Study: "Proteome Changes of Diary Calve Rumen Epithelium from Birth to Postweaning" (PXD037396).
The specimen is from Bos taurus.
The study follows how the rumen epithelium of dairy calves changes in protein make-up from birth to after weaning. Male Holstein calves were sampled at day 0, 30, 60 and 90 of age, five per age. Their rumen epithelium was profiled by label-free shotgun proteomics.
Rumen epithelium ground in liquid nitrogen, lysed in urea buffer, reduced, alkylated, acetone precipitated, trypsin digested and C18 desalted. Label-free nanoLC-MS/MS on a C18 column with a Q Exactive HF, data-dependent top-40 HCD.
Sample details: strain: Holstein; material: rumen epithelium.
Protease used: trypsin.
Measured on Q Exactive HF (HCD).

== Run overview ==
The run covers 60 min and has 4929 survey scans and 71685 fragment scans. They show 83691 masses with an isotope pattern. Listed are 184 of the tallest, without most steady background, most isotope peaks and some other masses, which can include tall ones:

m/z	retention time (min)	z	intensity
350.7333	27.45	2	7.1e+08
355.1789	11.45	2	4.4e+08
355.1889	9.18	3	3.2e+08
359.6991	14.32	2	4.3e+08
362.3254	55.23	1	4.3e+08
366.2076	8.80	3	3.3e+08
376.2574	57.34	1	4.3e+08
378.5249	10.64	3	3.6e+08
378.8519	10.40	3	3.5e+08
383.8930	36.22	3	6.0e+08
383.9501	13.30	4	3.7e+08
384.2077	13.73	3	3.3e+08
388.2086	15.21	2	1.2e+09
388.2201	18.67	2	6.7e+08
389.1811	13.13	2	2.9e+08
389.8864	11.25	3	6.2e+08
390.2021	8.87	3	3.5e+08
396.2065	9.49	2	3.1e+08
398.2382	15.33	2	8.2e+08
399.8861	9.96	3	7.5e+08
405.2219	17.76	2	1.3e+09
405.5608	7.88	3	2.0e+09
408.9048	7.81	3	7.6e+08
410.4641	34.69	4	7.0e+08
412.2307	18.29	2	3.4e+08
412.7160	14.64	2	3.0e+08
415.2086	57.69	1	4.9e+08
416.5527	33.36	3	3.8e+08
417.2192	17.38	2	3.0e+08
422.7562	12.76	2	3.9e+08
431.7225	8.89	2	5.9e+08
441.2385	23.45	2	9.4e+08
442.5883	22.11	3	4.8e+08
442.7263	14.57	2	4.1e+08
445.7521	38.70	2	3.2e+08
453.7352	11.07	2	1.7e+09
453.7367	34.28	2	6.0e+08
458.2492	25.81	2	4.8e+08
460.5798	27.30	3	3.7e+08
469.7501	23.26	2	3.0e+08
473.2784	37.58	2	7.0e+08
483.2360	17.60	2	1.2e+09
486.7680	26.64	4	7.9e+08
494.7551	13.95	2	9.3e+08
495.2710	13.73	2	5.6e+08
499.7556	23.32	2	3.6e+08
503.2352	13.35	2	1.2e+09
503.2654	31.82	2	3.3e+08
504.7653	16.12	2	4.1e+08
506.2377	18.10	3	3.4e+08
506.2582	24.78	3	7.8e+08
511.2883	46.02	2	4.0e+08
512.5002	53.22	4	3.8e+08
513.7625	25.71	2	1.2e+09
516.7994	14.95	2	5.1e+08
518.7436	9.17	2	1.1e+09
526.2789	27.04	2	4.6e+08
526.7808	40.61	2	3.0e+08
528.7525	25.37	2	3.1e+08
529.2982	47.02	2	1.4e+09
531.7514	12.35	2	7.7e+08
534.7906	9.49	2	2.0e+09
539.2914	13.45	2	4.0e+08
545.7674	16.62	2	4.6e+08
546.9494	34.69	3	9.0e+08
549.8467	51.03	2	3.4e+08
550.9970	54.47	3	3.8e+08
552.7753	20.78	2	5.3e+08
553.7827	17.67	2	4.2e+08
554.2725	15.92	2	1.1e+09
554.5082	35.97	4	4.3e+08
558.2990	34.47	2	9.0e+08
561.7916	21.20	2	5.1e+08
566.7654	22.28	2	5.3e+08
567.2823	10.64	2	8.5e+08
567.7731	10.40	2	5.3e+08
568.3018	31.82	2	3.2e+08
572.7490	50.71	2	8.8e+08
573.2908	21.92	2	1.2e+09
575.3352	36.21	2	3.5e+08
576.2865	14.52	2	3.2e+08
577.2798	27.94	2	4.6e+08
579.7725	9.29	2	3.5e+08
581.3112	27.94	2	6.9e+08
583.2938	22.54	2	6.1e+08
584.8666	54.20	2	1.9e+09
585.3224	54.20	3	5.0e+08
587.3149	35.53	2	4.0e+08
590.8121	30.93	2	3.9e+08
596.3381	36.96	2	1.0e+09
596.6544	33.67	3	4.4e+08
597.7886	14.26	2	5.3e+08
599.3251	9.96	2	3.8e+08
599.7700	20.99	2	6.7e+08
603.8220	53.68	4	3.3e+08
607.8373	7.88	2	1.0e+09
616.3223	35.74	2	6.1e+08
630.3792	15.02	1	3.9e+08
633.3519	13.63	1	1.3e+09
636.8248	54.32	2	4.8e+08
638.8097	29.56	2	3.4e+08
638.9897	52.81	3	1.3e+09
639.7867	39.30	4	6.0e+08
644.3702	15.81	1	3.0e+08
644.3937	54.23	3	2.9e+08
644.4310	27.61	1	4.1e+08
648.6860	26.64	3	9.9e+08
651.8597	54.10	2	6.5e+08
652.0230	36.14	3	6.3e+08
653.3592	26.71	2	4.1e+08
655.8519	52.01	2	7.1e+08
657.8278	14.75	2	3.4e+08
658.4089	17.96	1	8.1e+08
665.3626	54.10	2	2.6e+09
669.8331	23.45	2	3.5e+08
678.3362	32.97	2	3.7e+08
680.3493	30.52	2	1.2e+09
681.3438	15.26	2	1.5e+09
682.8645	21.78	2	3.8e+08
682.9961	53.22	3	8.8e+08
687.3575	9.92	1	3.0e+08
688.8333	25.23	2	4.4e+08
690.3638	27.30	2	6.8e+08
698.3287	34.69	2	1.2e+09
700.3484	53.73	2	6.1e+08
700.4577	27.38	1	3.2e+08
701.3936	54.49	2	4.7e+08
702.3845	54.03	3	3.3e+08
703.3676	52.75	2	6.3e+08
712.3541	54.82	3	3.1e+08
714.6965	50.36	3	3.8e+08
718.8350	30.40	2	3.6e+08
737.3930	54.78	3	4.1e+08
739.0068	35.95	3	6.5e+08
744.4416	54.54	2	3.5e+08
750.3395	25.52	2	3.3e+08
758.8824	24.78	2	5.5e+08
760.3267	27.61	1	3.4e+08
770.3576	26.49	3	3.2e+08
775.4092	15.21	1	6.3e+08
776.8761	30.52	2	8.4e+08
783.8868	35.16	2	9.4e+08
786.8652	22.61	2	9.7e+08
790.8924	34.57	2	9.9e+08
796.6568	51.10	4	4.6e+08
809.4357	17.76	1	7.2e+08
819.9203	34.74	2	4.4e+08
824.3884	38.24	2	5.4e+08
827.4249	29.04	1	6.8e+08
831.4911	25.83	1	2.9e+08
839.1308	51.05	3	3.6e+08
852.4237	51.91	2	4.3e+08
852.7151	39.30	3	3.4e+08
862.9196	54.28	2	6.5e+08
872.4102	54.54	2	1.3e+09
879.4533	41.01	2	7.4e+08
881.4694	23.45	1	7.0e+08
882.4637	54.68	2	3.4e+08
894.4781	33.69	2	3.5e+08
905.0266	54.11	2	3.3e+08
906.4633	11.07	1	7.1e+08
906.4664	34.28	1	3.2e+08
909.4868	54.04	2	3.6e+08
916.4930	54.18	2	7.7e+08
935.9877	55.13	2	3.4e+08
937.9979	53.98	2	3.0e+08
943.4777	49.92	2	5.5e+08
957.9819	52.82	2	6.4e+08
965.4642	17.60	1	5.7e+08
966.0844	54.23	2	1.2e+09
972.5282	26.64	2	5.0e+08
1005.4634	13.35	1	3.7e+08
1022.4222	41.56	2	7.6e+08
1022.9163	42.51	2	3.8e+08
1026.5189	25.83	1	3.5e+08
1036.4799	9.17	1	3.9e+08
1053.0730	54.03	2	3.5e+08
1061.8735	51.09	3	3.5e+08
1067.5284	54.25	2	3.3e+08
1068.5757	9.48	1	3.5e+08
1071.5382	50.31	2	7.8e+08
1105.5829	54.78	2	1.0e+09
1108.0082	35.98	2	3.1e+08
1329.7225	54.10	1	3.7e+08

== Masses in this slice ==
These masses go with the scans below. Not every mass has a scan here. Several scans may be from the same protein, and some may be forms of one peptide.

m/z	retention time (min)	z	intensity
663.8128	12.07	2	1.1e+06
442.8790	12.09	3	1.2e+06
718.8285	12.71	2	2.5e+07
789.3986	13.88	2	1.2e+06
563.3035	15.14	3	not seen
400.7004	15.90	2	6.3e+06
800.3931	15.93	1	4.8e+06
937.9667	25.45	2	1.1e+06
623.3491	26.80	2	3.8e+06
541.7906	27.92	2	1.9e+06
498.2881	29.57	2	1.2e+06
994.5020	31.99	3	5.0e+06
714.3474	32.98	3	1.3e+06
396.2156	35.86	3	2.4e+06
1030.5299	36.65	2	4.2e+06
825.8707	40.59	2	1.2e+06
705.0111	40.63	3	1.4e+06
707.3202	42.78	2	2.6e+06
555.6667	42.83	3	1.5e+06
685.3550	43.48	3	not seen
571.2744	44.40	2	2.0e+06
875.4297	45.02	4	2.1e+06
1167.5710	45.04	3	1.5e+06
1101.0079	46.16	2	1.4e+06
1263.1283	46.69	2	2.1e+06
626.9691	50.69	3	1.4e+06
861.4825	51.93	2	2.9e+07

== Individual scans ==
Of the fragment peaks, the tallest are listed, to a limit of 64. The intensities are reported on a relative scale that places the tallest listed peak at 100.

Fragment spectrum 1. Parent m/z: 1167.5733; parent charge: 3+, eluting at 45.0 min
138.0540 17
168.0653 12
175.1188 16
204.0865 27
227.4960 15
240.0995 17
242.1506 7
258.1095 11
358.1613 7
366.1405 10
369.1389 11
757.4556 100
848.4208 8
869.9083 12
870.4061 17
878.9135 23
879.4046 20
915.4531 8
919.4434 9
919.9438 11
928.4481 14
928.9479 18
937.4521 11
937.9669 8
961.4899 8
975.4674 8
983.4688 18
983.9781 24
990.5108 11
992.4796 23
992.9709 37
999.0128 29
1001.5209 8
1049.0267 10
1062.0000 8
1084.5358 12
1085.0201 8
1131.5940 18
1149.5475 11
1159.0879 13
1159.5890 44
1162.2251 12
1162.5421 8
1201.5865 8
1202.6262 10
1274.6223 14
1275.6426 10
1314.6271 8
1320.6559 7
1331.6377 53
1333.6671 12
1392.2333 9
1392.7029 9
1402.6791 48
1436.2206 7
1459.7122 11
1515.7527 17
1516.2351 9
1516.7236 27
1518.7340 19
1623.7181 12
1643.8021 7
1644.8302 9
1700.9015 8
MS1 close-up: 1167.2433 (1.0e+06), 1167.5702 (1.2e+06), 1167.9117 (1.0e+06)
Matched peaks: {"175.12": "y1", "240.10": "b2-H2O", "242.15": "int(QI)", "258.11": "b2", "369.14": "b3-H2O", "757.46": "y7", "869.91": "b16-H2O(2+)", "870.41": "b16-NH3(2+)", "878.91": "b16(2+)", "919.44": "b17-H2O(2+)", "919.94": "b17-NH3(2+)", "928.45": "b17(2+)", "928.95": "b17(2+) iso1", "983.47": "b18-H2O(2+)", "983.98": "b18-NH3(2+)", "992.48": "b18(2+)", "1001.52": "y9", "1049.03": "b19(2+)", "1084.54": "b20(2+)", "1159.59": "y11", "1274.62": "y12", "1314.63": "y13-NH3", "1331.64": "y13", "1402.68": "y14", "1515.75": "y15", "1643.80": "y16"}
Interpretation: EQEESLGSPIHHSPLDVQIAGDGTEDPSLTALR as its M+2 isotope [0.85]
From: Palmdelphin (PALMD, Q3MHH7)

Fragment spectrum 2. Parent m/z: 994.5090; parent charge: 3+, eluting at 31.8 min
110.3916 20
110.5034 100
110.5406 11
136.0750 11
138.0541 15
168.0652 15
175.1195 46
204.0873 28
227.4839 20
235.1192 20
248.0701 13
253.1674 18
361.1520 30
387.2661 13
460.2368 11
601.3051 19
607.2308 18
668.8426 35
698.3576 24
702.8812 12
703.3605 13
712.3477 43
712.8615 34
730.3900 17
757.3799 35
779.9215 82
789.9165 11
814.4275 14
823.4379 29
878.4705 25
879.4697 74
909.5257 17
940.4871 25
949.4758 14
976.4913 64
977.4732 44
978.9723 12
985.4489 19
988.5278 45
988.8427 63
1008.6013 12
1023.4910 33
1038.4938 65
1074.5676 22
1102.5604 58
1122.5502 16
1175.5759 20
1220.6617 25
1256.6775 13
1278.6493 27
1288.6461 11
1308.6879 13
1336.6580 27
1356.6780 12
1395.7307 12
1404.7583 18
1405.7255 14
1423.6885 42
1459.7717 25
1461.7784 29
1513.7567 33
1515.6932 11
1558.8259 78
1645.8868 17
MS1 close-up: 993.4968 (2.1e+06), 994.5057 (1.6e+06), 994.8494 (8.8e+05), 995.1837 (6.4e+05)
Matched peaks: {"175.12": "y1", "235.12": "int(PH)", "253.17": "b2-NH3", "668.84": "b12(2+)", "702.88": "y13(2+)", "703.36": "b13-H2O(2+)", "712.35": "b13(2+)", "779.92": "y15(2+)", "814.43": "y16-H2O(2+)", "823.44": "y16(2+)", "909.53": "y8", "940.49": "y18(2+)", "978.97": "b19-NH3(2+)", "988.53": "prec-H2O(3+)", "988.84": "prec-NH3(3+)", "1008.60": "y9", "1074.57": "a10", "1102.56": "b10", "1220.66": "y11", "1308.69": "a12", "1336.66": "b12", "1356.68": "y26(2+)", "1404.76": "y13", "1423.69": "b13", "1461.78": "y14", "1558.83": "y15", "1645.89": "y16"}
Interpretation: LRPQSAQSSFPHSPGPSPDVHLATLAQR [0.90]
From: Lipid droplet-regulating VLDL assembly factor AUP1 (AUP1, Q3ZC65)

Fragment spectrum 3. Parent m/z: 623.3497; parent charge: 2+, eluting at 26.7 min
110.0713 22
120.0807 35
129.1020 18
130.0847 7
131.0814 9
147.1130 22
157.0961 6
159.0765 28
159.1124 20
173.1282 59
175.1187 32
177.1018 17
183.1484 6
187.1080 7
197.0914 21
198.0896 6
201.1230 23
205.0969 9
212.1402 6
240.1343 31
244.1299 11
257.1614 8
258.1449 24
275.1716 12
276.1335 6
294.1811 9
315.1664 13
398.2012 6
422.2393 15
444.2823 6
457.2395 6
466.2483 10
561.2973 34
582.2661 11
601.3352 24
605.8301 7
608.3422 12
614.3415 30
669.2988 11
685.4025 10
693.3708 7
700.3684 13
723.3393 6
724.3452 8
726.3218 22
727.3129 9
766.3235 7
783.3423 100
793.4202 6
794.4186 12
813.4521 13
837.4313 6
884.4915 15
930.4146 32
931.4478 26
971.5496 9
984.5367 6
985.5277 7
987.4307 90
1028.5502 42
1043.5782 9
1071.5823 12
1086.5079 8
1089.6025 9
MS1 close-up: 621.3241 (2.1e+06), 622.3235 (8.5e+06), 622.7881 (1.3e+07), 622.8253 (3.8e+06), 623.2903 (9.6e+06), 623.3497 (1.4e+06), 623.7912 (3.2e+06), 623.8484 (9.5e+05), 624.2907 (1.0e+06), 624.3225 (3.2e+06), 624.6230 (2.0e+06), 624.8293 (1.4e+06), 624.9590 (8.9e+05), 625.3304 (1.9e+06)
Matched peaks: none
Interpretation: no peptide assigned
A peptide near this m/z would explain some peaks: ASVGFGGSC(+57.02)FQK/2 at m/z 622.79, with y1 147.11, b2 159.08, b3 258.14, y2 275.17, b4 315.17, y3 422.24, y4 582.27, y5 669.30, y6 726.32, y7 783.34, y8 930.41, y9 987.43, y10 1086.51

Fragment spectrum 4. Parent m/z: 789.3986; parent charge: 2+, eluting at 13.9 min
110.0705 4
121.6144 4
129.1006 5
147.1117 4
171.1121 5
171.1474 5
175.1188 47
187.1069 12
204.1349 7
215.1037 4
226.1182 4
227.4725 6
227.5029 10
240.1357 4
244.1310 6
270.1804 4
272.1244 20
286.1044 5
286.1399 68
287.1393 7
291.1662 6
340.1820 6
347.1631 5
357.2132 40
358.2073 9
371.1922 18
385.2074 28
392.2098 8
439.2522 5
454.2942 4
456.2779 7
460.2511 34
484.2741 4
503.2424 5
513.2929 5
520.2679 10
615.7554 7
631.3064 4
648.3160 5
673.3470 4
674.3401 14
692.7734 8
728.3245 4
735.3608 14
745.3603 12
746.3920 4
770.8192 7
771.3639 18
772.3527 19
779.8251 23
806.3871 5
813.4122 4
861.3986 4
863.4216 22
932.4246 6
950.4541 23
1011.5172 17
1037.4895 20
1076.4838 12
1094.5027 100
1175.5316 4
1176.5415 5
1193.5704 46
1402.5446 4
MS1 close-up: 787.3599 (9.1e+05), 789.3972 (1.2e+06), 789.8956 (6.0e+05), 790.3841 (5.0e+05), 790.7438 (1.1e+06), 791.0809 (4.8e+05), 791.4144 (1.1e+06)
Matched peaks: {"129.10": "y1-H2O", "147.11": "y1", "171.11": "b2", "187.11": "y2-NH3", "204.13": "y2", "215.10": "int(DV)", "272.12": "int(GDV)", "286.14": "b3", "291.17": "y3", "357.21": "a4", "371.19": "int(GDVV)", "385.21": "b4", "392.21": "y4", "456.28": "a5", "484.27": "b5", "503.24": "y5-NH3", "520.27": "y5", "631.31": "y6-NH3", "735.36": "y7", "806.39": "y8", "863.42": "y9", "932.42": "y10-H2O", "950.45": "y10", "1037.49": "y11", "1076.48": "y12-H2O", "1094.50": "y12", "1176.54": "y13-NH3", "1193.57": "y13"}
Interpretation: IGDVVGSSGASQQTSGK [0.90]
From: Phospholipase A-2-activating protein (PLAA, A7Z055)

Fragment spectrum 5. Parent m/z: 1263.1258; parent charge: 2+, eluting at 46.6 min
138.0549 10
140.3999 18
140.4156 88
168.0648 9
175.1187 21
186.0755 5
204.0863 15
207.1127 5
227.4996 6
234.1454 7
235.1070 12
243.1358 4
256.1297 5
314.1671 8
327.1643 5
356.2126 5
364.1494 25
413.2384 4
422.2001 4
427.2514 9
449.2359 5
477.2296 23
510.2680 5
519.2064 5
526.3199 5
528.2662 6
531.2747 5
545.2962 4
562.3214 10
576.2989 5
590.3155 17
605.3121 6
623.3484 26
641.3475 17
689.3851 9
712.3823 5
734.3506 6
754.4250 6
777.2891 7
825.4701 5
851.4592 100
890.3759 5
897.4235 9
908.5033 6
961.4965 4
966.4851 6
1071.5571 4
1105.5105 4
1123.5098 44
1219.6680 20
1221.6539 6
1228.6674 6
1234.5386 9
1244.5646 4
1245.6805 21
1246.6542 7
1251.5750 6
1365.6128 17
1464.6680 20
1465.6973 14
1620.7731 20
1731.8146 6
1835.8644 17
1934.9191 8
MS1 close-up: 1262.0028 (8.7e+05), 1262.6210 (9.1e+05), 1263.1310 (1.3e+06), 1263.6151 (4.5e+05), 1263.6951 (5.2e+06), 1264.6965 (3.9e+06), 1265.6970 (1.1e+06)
Matched peaks: none
Interpretation: no confident match

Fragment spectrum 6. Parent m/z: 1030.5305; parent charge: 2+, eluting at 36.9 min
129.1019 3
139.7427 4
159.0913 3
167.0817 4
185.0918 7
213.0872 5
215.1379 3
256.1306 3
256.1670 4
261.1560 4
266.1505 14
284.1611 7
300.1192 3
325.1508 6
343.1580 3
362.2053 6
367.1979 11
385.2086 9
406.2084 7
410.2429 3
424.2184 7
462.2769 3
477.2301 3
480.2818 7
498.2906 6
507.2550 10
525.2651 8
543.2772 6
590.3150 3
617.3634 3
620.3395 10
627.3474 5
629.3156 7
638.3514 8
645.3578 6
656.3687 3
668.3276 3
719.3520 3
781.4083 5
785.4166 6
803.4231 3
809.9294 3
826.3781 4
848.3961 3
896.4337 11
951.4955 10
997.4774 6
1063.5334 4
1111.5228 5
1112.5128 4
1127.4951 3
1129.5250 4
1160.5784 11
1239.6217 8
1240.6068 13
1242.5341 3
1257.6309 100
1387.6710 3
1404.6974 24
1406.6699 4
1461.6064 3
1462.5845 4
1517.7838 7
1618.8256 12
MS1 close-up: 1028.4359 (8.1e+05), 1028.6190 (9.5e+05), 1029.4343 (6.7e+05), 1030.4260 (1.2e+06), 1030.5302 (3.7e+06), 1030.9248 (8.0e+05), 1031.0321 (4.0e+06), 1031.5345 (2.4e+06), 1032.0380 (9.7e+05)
Matched peaks: none
Interpretation: unidentified

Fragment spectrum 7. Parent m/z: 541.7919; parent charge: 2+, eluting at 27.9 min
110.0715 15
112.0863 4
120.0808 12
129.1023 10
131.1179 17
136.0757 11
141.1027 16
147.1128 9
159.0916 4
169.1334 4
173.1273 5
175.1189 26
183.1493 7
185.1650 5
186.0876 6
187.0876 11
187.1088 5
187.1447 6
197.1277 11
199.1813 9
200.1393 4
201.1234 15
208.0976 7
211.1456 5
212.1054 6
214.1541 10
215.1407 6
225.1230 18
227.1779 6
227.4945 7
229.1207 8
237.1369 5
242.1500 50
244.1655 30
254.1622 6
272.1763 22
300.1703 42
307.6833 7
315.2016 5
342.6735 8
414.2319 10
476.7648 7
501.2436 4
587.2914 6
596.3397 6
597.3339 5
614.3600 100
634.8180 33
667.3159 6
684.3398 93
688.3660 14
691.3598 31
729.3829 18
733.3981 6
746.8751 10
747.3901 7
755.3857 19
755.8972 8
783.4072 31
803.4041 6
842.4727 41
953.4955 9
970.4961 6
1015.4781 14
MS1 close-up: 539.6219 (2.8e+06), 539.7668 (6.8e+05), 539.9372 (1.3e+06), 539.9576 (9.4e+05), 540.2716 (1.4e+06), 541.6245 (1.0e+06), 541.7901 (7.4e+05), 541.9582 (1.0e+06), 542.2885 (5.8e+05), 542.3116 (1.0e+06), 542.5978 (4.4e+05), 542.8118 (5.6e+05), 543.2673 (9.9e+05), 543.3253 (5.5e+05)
Matched peaks: {"112.09": "Imm-R-NH3", "159.09": "Imm-W", "175.12": "y1", "272.18": "a2", "300.17": "b2", "342.67": "y6(2+)", "587.29": "y5", "667.32": "y6-NH3", "684.34": "y6", "783.41": "y7"}
Interpretation: LWVPNSPNR [0.98]
From: Phospholipase A-2-activating protein (PLAA, A7Z055)

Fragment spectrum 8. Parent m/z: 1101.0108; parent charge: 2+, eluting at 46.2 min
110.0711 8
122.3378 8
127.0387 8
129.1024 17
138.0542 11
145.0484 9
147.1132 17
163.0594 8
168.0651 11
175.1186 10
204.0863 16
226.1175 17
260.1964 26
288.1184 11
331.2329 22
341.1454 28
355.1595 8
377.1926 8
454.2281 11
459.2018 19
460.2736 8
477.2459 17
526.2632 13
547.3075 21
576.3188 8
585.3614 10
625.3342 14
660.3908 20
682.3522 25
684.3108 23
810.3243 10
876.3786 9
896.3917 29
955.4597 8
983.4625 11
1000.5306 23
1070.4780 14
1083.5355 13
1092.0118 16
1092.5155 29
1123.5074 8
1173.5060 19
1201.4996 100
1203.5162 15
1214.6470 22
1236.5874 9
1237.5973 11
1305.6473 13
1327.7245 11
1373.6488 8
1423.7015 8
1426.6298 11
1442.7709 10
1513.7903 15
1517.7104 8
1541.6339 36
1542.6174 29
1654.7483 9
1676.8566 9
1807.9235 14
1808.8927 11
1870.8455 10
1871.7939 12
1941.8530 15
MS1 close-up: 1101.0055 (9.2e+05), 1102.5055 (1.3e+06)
Matched peaks: {"129.10": "y1-H2O", "147.11": "y1", "226.12": "int(PQ)", "260.20": "y2", "288.12": "int(SEA)", "331.23": "y3", "341.15": "int(QPD)", "454.23": "int(PQDL)", "459.20": "b3", "460.27": "y4", "547.31": "y5", "660.39": "y6", "684.31": "b5", "896.39": "b7", "1000.53": "y9", "1092.01": "prec-H2O(2+)", "1092.52": "prec-NH3(2+)", "1173.51": "a10", "1201.50": "b10", "1305.65": "y12", "1426.63": "b12", "1517.71": "y14", "1541.63": "b13", "1941.85": "b17"}
Interpretation: (+42.01)-MERPQPDSSMPQDLSEALK [0.99]
From: Heme oxygenase 1 (HMOX1, Q5E9F2)

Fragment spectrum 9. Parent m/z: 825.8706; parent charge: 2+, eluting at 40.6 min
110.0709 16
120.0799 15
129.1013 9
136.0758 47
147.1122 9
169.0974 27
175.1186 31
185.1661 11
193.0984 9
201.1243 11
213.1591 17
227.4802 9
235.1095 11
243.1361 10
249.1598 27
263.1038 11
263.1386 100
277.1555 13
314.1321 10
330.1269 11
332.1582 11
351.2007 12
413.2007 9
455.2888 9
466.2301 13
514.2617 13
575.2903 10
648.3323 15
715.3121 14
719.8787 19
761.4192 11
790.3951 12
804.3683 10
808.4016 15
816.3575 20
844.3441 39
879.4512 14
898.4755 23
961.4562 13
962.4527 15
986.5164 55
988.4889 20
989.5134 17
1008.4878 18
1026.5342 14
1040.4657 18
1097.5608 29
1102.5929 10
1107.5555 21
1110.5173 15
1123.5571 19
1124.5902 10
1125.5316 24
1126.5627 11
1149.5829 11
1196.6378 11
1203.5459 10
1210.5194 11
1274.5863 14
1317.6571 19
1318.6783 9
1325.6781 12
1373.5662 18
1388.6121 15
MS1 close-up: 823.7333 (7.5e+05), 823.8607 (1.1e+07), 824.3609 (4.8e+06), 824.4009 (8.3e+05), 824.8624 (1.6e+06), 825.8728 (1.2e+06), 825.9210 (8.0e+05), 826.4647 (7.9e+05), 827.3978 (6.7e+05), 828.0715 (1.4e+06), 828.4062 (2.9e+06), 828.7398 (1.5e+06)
Matched peaks: {"110.07": "Imm-H", "120.08": "Imm-F", "136.08": "Imm-Y", "263.14": "y2", "715.31": "b6", "816.36": "a7", "844.34": "b7", "1040.47": "b9", "1203.55": "b10", "1274.59": "b11", "1388.61": "b12"}
Interpretation: SPTEYHEPVYANPF [0.70]
From: Palmdelphin (PALMD, Q3MHH7), if the peptide is right

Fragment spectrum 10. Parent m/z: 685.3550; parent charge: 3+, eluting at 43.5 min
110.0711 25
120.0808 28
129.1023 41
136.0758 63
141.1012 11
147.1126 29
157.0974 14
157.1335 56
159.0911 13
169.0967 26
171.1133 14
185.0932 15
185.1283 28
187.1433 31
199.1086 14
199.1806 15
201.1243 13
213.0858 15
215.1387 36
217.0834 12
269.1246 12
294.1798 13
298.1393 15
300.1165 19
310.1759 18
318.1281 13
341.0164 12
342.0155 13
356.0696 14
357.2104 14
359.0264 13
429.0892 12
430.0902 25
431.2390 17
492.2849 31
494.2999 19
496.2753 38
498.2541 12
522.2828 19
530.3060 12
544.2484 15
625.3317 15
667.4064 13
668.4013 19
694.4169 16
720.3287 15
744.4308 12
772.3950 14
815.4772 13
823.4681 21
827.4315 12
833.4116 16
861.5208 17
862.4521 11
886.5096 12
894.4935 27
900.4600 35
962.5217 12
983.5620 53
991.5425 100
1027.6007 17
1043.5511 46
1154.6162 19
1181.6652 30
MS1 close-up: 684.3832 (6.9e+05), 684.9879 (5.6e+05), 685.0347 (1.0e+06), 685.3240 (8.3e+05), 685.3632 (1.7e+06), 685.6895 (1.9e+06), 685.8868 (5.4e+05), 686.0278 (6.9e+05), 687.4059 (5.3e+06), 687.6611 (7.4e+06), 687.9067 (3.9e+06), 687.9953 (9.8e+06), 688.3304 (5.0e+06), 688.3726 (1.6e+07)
Matched peaks: {"120.08": "Imm-F", "129.10": "y1-H2O", "136.08": "Imm-Y", "147.11": "y1", "269.12": "int(PGN)", "298.14": "int(PAE)", "310.18": "y2", "357.21": "b3", "494.30": "y4", "496.28": "y9(2+)", "498.25": "int(PAETV)", "544.25": "int(PGNFQ)", "625.33": "b6", "694.42": "y6", "772.40": "b7", "823.47": "y7", "894.49": "y8", "900.46": "b8", "991.54": "y9", "1154.62": "y10"}
Interpretation: LKDPGNFQYPAETVLAYK [0.99]
From: NAD(P)H dehydrogenase [quinone] 1 (NQO1, A0AAA9TJ11)
Likely co-fragmented peptide: AISETLAADPTPAATIVHFK/3 at m/z 685.03, with b2 185.13, y2 294.18, y3 431.24, y4 530.31, y7 815.48, y8 886.51, y9 983.56, y11 1181.67

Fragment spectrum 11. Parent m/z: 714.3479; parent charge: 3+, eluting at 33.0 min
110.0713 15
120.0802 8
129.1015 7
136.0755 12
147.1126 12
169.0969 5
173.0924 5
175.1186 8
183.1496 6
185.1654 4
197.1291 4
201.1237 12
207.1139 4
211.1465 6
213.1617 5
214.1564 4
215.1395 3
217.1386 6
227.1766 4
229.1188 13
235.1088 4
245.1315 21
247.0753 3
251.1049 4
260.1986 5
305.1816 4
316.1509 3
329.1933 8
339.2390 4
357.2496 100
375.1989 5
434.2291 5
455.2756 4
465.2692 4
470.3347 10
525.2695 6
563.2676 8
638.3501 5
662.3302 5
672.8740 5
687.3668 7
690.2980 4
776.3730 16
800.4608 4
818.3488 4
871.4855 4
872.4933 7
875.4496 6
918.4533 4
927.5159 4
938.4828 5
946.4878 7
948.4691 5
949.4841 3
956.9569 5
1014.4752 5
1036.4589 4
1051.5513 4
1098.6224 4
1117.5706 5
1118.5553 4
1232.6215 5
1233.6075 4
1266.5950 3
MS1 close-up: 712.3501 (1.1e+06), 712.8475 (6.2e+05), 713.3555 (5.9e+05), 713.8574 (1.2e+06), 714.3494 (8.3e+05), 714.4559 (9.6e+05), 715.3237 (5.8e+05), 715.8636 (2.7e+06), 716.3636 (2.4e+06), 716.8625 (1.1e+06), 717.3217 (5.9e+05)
Matched peaks: {"110.07": "Imm-H", "129.10": "y1-H2O", "147.11": "y1", "201.12": "a2", "229.12": "b2", "305.18": "y3", "316.15": "b3", "434.23": "y4", "563.27": "y5", "662.33": "y6", "776.37": "y7", "875.45": "y8", "946.49": "y9", "948.47": "y18-NH3(2+)", "956.96": "y18(2+)", "1014.48": "y19(2+)", "1118.56": "y11", "1232.62": "y12", "1266.60": "b12"}
Interpretation: IDSIEDHVNTAAVNVEEGTK [0.99]
From: Syntaxin-17 (STX17, Q5E9Y2)

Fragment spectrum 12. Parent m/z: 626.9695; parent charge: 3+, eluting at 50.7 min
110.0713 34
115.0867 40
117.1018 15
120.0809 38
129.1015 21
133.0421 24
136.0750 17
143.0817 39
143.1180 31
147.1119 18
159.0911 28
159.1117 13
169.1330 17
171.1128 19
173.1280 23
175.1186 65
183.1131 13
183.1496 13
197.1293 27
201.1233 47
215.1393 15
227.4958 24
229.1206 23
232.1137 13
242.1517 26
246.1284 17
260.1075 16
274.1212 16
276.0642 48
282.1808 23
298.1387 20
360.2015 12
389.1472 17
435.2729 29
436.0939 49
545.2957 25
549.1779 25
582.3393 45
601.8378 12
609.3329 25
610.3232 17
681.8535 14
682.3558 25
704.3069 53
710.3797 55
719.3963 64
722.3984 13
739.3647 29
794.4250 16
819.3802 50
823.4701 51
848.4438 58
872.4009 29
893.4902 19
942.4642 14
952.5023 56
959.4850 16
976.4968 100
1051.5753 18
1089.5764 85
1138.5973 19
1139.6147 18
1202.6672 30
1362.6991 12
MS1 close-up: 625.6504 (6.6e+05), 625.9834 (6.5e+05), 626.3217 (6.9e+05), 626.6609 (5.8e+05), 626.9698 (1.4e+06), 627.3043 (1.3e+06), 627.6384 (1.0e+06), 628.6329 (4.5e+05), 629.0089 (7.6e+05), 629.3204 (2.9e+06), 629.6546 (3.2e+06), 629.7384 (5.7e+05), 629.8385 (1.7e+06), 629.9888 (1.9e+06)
Matched peaks: {"110.07": "Imm-H", "115.09": "a2", "120.08": "Imm-F", "133.04": "Imm-C(cam)", "143.08": "b2", "143.12": "int(AV-CO)", "171.11": "int(AV)", "175.12": "y1", "242.15": "b3", "246.13": "int(C(+57.02)L-CO)", "260.11": "int(VC(+57.02))", "274.12": "int(C(+57.02)L)", "276.06": "int(C(+57.02)D)", "360.20": "y5(2+)", "389.15": "int(DC(+57.02)L)", "435.27": "y3", "436.09": "int(C(+57.02)DC(+57.02))", "545.30": "y8(2+)", "549.18": "int(C(+57.02)DC(+57.02)L)", "582.34": "y4", "601.84": "y9(2+)", "681.85": "y10(2+)", "719.40": "y5", "739.36": "y11(2+)", "819.38": "y12(2+)", "848.44": "y6", "976.50": "y7", "1089.58": "y8", "1202.67": "y9", "1362.70": "y10"}
Interpretation: AAVC(+57.02)DC(+57.02)LLQEHFFLR [0.99]
From: Large ribosomal subunit protein mL65 (MRPS30, P82924)
Likely co-fragmented peptide: LSVELTSSLFR/2 at m/z 626.35, with b2 201.12, y5 609.33, y6 710.38, y7 823.47, y9 1051.58

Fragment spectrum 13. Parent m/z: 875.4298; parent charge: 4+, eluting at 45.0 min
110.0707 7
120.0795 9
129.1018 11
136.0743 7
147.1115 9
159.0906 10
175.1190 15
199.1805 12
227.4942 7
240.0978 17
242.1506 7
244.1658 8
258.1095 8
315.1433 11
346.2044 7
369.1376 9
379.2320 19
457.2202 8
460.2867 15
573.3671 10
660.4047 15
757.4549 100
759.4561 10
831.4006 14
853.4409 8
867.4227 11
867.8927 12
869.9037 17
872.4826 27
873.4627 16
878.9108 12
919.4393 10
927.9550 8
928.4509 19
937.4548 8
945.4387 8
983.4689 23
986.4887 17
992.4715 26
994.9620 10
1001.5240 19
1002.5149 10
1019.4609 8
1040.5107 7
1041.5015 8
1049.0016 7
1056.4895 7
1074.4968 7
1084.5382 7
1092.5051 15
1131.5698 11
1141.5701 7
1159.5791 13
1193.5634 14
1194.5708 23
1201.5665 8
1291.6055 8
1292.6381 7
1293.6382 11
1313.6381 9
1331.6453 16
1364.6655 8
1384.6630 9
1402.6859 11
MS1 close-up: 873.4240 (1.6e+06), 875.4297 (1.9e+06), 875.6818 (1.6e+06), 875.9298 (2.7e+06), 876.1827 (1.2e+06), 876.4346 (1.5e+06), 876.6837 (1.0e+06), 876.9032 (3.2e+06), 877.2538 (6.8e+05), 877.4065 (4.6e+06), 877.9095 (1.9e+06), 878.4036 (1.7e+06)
Matched peaks: {"110.07": "Imm-H", "175.12": "y1", "240.10": "b2-H2O", "242.15": "int(QI)", "258.11": "b2", "369.14": "b3-H2O", "379.23": "y7(2+)", "460.29": "y4", "573.37": "y5", "660.40": "y6", "757.45": "y7", "869.90": "b16-H2O(2+)", "872.48": "y8", "878.91": "b16(2+)", "919.44": "b17-H2O(2+)", "928.45": "b17(2+)", "983.47": "b18-H2O(2+)", "992.47": "b18(2+)", "1001.52": "y9", "1040.51": "b19-NH3(2+)", "1049.00": "b19(2+)", "1084.54": "b20(2+)", "1141.57": "y11-H2O", "1159.58": "y11", "1313.64": "y13-H2O", "1331.65": "y13", "1384.66": "y14-H2O", "1402.69": "y14"}
Interpretation: EQEESLGSPIHHSPLDVQIAGDGTEDPSLTALR [0.90]
From: Palmdelphin (PALMD, Q3MHH7)

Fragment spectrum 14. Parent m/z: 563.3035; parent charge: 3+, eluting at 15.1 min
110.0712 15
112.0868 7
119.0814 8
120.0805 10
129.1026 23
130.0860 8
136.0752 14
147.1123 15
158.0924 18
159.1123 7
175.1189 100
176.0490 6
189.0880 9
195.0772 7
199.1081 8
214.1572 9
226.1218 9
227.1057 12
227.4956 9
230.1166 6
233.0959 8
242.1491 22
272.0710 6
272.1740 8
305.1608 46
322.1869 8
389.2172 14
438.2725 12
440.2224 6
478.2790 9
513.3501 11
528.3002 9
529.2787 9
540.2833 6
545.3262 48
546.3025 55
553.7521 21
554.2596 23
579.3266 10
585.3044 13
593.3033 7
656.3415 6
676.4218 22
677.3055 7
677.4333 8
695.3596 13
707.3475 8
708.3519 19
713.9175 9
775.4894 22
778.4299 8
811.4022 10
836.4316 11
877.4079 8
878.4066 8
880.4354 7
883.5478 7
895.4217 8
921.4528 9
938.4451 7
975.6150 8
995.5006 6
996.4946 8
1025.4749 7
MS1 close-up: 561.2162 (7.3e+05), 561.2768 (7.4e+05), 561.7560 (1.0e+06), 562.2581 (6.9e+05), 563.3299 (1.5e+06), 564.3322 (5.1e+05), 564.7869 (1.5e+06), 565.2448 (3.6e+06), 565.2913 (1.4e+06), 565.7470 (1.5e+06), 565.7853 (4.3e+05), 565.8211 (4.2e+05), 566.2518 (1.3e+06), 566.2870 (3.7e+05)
Matched peaks: {"110.07": "Imm-H", "112.09": "Imm-R-NH3", "136.08": "Imm-Y", "158.09": "y1-NH3", "175.12": "y1", "233.10": "a2", "272.17": "y2", "513.35": "y4", "676.42": "y5", "713.92": "y12(2+)", "775.49": "y6", "778.43": "y13(2+)", "895.42": "b8-NH3", "975.62": "y8"}
Interpretation: MEKGEHSIVYLKPR as its M+1 isotope [0.99]
From: Peptidyl-prolyl cis-trans isomerase FKBP4 (FKBP4, Q9TRY0)

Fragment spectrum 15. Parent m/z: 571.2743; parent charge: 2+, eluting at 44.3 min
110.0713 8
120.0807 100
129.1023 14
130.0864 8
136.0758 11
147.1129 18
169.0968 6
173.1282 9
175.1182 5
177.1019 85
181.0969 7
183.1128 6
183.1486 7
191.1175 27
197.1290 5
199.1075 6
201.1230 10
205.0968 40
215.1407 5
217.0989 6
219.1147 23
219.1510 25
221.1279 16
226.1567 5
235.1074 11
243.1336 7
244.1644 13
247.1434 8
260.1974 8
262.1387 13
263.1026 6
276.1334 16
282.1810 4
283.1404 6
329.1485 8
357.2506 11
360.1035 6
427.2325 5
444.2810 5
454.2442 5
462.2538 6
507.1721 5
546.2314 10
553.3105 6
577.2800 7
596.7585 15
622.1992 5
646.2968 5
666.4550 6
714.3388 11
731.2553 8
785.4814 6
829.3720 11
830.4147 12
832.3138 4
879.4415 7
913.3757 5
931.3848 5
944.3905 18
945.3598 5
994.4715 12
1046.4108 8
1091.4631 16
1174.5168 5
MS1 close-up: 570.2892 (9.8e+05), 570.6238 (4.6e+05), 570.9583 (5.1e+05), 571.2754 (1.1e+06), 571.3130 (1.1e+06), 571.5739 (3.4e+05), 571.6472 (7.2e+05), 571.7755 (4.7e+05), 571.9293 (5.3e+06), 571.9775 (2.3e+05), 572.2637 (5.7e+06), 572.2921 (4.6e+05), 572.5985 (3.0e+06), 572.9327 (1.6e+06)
Matched peaks: {"120.08": "Imm-F", "129.10": "y1-H2O", "130.09": "y1-NH3", "147.11": "y1", "235.11": "a2", "263.10": "b2", "879.44": "y7", "994.47": "y8"}
Interpretation: FDDIDIEFK [0.90]
From: Dynein axonemal heavy chain 17 (DNAH17, E1BLB4)
Likely co-fragmented peptide: GFAFVTFDDHDTVDK/3 at m/z 571.93, with b2 205.10, y2 262.14, b3 276.13, y4 462.25, y5 577.28, y6 714.34, y7 829.37, y8 944.39, y9 1091.46

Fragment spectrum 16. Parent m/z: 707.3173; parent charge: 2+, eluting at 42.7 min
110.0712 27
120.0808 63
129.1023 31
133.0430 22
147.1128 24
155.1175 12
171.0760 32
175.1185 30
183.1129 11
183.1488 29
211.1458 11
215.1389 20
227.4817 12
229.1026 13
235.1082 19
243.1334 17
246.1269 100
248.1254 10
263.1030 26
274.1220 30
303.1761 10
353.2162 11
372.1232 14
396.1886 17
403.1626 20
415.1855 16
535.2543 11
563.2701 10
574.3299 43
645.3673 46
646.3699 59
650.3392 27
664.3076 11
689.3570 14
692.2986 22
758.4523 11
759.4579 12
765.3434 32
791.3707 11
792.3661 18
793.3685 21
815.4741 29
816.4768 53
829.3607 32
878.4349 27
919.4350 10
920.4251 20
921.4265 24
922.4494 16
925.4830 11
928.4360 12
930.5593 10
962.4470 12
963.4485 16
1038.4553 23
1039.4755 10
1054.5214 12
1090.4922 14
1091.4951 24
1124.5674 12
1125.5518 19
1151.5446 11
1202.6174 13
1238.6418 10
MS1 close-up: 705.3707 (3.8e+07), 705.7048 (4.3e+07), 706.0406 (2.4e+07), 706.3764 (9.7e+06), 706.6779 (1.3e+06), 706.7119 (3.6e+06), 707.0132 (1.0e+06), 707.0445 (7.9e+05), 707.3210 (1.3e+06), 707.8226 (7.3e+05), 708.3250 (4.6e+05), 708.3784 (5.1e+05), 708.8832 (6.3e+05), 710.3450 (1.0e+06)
Matched peaks: {"120.08": "Imm-F", "129.10": "y1-H2O", "133.04": "Imm-C(cam)", "147.11": "y1", "235.11": "a2", "263.10": "b2", "535.25": "y4", "765.34": "y6", "878.43": "y7", "1038.46": "y8", "1151.54": "y9"}
Interpretation: FDLC(+57.02)LTEEQMK [0.90]
From: Large ribosomal subunit protein bL19m (MRPL19, Q2HJI0)

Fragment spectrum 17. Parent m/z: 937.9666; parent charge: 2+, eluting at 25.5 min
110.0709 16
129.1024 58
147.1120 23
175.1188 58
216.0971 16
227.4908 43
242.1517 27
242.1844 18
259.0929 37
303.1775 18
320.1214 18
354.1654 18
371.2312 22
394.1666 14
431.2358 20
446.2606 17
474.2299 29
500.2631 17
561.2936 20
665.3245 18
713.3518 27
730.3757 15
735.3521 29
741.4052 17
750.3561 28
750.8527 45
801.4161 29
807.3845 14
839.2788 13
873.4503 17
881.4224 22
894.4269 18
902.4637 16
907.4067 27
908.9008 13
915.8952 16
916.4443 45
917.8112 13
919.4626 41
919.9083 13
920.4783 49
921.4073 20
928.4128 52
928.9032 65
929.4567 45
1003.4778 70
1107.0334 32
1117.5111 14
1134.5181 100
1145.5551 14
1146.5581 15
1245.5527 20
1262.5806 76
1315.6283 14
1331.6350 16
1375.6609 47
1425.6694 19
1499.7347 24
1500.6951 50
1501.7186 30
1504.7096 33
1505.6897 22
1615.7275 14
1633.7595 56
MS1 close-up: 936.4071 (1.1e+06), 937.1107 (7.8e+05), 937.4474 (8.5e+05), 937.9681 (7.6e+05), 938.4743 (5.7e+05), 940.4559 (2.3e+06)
Matched peaks: {"175.12": "y1", "242.15": "int(LQ)", "242.18": "b2", "259.09": "int(EE)", "303.18": "y2", "371.23": "b3", "431.24": "y3", "500.26": "b4", "741.41": "b6", "801.42": "y6", "881.42": "y14(2+)", "916.44": "y7", "929.46": "prec-NH3(2+)", "1003.48": "y8", "1117.51": "y9-NH3", "1134.52": "y9", "1245.55": "y10-NH3", "1262.58": "y10", "1331.64": "b11", "1375.66": "y11", "1504.71": "y12", "1615.73": "y13-H2O", "1633.76": "y13"}
Interpretation: LKEELQMSDEQLQQR [0.99]
From: von Willebrand factor A domain-containing protein 8 (VWA8, F1MIM5)

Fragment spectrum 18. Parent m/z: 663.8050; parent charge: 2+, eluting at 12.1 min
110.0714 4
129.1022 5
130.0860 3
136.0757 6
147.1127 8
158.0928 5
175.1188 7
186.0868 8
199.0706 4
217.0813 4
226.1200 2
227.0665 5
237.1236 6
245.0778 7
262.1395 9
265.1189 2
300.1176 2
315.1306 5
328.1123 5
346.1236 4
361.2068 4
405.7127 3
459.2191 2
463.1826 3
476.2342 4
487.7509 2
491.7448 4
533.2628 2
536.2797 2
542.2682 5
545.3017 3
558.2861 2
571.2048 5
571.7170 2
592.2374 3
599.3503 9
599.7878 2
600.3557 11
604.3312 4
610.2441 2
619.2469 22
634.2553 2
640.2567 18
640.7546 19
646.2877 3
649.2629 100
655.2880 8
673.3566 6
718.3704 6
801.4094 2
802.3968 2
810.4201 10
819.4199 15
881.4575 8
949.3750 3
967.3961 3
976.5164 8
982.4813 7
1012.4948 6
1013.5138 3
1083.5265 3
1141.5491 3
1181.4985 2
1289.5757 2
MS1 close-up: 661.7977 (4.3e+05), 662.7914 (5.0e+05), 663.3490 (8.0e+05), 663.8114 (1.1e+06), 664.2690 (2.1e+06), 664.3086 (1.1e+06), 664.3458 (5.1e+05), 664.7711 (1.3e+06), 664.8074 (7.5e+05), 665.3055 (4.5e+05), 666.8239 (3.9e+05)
Matched peaks: {"110.07": "Imm-H", "158.09": "a2", "175.12": "y1", "186.09": "b2", "315.13": "b3", "405.71": "y6(2+)", "545.30": "y4", "673.36": "y5", "810.42": "y6", "881.46": "y7", "1012.49": "y8", "1141.55": "y9"}
Interpretation: NAEMAHQLQER [0.90]
From: Mitochondrial inner membrane protein OXA1L (OXA1L, Q3SYV3)

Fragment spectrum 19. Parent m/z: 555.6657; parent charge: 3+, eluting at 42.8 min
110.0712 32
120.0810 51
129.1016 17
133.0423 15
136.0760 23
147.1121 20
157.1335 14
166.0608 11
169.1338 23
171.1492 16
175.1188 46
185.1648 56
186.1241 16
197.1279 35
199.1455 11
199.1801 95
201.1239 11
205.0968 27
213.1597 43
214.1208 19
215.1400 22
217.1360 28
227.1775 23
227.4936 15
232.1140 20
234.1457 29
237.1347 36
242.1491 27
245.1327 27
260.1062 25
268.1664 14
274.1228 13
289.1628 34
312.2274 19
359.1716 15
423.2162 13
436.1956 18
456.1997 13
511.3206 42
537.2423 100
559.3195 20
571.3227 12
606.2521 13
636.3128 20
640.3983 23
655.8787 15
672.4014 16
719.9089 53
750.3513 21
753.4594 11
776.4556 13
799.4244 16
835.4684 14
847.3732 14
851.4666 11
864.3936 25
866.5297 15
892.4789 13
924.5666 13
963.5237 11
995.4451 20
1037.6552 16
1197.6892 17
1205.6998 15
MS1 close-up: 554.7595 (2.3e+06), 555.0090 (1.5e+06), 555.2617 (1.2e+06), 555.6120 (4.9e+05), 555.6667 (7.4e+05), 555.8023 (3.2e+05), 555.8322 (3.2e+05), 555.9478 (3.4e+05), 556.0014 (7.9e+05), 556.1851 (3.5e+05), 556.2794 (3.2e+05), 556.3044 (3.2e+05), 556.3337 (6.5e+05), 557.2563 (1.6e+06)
Matched peaks: {"129.10": "y1-H2O", "133.04": "Imm-C(cam)", "147.11": "y1", "199.18": "a2", "215.14": "y4-NH3(2+)", "227.18": "b2", "234.15": "y2", "242.15": "int(LGA)", "640.40": "y6", "655.88": "y11(2+)", "719.91": "y13(2+)", "776.46": "y14(2+)", "851.47": "b8-H2O", "924.57": "y8", "1037.66": "y9", "1197.69": "y10"}
Interpretation: LLGALC(+57.02)LQRPPLVSK [0.99]
From: Large ribosomal subunit protein mL46 (MRPL46, Q3SZ22)

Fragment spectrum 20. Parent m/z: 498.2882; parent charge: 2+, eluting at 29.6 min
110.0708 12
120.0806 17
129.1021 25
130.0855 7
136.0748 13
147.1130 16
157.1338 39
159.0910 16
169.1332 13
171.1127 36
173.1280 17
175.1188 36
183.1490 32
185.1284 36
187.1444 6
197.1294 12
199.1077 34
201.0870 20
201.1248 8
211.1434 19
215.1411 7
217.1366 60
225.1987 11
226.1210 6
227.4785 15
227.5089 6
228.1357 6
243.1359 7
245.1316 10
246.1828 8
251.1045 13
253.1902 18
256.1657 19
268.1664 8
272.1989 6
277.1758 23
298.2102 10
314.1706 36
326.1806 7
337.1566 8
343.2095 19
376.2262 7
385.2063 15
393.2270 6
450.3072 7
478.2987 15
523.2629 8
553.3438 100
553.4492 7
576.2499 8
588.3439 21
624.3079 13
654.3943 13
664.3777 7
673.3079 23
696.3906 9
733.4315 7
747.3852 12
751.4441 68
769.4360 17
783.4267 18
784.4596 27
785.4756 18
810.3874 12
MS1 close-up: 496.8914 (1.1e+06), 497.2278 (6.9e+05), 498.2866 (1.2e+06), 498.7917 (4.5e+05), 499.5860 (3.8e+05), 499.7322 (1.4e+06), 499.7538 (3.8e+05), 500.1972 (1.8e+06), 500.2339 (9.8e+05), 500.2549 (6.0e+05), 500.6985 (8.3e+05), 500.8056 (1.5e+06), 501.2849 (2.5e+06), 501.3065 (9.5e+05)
Matched peaks: {"175.12": "y1", "217.14": "a2", "245.13": "b2", "277.18": "y5(2+)", "326.18": "y3-NH3", "343.21": "y3", "376.23": "y7(2+)", "553.34": "y5", "654.39": "y6", "733.43": "y7-H2O", "751.44": "y7"}
Interpretation: MIPTPLPAR [0.99]
From: Drebrin (DBN1, A0A3S5ZP47)

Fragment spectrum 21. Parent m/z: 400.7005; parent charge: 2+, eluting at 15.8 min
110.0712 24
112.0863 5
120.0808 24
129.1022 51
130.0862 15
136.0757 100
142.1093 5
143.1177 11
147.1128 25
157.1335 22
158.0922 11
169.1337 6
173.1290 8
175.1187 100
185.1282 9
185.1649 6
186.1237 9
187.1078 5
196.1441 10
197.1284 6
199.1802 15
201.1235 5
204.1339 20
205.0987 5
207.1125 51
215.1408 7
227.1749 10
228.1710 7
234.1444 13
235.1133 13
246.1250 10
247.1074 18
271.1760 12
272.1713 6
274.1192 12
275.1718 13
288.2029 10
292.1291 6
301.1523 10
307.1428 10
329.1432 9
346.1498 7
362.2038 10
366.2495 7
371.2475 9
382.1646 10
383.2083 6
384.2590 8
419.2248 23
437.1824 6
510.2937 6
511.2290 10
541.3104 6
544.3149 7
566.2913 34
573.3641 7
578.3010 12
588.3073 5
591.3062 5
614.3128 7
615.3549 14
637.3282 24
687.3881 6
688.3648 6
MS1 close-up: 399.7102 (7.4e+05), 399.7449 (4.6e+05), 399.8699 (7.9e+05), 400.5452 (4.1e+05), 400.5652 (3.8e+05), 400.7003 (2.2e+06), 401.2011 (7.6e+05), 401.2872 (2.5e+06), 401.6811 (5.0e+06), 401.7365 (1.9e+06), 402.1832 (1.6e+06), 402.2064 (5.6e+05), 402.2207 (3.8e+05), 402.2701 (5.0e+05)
Matched peaks: {"120.08": "Imm-F", "129.10": "y1-H2O", "130.09": "y1-NH3", "136.08": "Imm-Y", "147.11": "y1", "186.12": "y2-H2O", "187.11": "y2-NH3", "204.13": "y2", "207.11": "a2", "274.12": "int(FGS-H2O)", "275.17": "y3", "292.13": "int(FGS)", "362.20": "y4", "419.22": "y5", "566.29": "y6", "637.33": "y7"}
Interpretation: YAFGSAGK [0.99]
From: Peptidyl-prolyl cis-trans isomerase FKBP4 (FKBP4, Q9TRY0)

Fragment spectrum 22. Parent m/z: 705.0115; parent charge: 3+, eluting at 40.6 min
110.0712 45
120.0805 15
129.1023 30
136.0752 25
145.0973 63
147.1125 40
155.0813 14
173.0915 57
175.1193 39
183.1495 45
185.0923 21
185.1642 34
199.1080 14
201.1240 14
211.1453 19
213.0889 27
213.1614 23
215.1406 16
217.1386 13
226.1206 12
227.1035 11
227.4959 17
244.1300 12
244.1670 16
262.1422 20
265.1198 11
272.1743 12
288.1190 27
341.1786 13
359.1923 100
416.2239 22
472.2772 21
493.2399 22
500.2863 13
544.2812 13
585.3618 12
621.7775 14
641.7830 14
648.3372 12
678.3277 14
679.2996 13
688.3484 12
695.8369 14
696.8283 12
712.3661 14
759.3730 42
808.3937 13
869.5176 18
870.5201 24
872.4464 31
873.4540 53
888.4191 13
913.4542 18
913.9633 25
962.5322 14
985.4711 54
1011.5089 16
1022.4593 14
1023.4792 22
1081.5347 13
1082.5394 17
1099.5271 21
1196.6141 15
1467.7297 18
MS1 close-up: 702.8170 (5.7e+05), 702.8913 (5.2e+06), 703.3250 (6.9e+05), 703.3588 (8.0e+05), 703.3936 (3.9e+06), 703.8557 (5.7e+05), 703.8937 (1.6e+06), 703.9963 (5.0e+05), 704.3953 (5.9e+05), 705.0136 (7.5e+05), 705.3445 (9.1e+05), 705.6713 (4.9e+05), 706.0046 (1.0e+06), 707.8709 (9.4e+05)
Matched peaks: {"110.07": "Imm-H", "120.08": "Imm-F", "129.10": "y1-H2O", "136.08": "Imm-Y", "145.10": "a2", "147.11": "y1", "155.08": "b2-H2O", "173.09": "b2", "244.13": "y2-H2O", "262.14": "y2", "288.12": "b3", "341.18": "y3-H2O", "359.19": "y3", "472.28": "y4", "585.36": "y5", "808.39": "y13(2+)", "913.45": "y15(2+)", "913.96": "y15(2+) iso1"}
Interpretation: TADPLC(+57.02)YGHTQFHLLPDK [0.90]
From: Large ribosomal subunit protein mL65 (MRPS30, P82924)

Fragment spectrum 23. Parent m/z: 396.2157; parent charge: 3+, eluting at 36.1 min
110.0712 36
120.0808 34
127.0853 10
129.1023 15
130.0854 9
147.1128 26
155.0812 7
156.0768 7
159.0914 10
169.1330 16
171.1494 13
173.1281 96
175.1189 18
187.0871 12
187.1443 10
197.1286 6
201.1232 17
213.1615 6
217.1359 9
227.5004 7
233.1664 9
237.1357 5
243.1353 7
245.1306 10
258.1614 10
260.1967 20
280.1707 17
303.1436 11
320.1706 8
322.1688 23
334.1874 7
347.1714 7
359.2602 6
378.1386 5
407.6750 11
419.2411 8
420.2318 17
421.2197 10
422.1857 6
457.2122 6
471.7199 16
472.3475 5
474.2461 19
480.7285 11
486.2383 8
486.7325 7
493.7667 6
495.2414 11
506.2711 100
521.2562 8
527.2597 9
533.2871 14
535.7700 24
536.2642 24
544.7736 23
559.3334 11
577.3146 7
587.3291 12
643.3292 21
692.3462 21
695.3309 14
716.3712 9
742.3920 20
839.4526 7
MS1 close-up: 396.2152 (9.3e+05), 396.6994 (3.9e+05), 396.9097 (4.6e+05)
Matched peaks: {"110.07": "Imm-H", "120.08": "Imm-F", "169.13": "int(PV-CO)", "173.13": "a2", "175.12": "y1", "197.13": "int(PV)", "201.12": "b2", "237.14": "int(VH)", "245.13": "int(FP)", "322.17": "y5(2+)", "334.19": "int(PVH)", "420.23": "y7(2+)", "421.22": "int(VHPS)", "493.77": "y8(2+)", "506.27": "y4", "643.33": "y5", "742.39": "y6", "839.45": "y7"}
Interpretation: SIFPVHPSFR [0.99]
From: von Willebrand factor A domain-containing protein 8 (VWA8, F1MIM5)

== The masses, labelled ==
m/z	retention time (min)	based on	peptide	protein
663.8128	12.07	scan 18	NAEMAHQLQER	OXA1L
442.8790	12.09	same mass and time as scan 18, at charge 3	NAEMAHQLQER	OXA1L
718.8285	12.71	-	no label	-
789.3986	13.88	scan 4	IGDVVGSSGASQQTSGK	PLAA
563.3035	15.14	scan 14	MEKGEHSIVYLKPR as its M+1 isotope	FKBP4
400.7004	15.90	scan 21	YAFGSAGK	FKBP4
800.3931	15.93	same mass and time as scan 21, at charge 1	YAFGSAGK	FKBP4
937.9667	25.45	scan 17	LKEELQMSDEQLQQR	VWA8
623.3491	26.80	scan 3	no label	-
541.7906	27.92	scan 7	LWVPNSPNR	PLAA
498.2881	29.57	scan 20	MIPTPLPAR	DBN1
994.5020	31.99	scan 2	LRPQSAQSSFPHSPGPSPDVHLATLAQR	AUP1
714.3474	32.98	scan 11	IDSIEDHVNTAAVNVEEGTK	STX17
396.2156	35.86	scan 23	SIFPVHPSFR	VWA8
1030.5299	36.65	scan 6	no label	-
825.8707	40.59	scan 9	SPTEYHEPVYANPF (uncertain)	PALMD, if the peptide is right
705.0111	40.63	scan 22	TADPLC(+57.02)YGHTQFHLLPDK	MRPS30
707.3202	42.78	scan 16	FDLC(+57.02)LTEEQMK	MRPL19
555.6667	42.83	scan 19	LLGALC(+57.02)LQRPPLVSK	MRPL46
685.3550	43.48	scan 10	LKDPGNFQYPAETVLAYK	NQO1
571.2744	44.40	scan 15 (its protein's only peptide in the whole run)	FDDIDIEFK	DNAH17 (rests on one peptide)
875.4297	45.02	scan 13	EQEESLGSPIHHSPLDVQIAGDGTEDPSLTALR	PALMD
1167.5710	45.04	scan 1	EQEESLGSPIHHSPLDVQIAGDGTEDPSLTALR as its M+2 isotope	PALMD
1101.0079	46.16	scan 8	(+42.01)-MERPQPDSSMPQDLSEALK	HMOX1
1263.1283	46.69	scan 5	no label	-
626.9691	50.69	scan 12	AAVC(+57.02)DC(+57.02)LLQEHFFLR	MRPS30
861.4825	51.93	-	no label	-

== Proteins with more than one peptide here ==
- Scans 4 and 7: 2 peptides of Phospholipase A-2-activating protein (PLAA, A7Z055). These scans cover residues 45-53 and 377-393 of its 796 residues.
- Scans 12 and 22: 2 peptides of Large ribosomal subunit protein mL65 (MRPS30, P82924). These scans cover residues 140-154 and 284-301 of its 435 residues.
- Scans 14 and 21: 2 peptides of Peptidyl-prolyl cis-trans isomerase FKBP4 (FKBP4, Q9TRY0). These scans cover residues 211-232 of its 459 residues.
- Scans 17 and 23: 2 peptides of von Willebrand factor A domain-containing protein 8 (VWA8, F1MIM5). These scans cover residues 521-545 of its 1873 residues.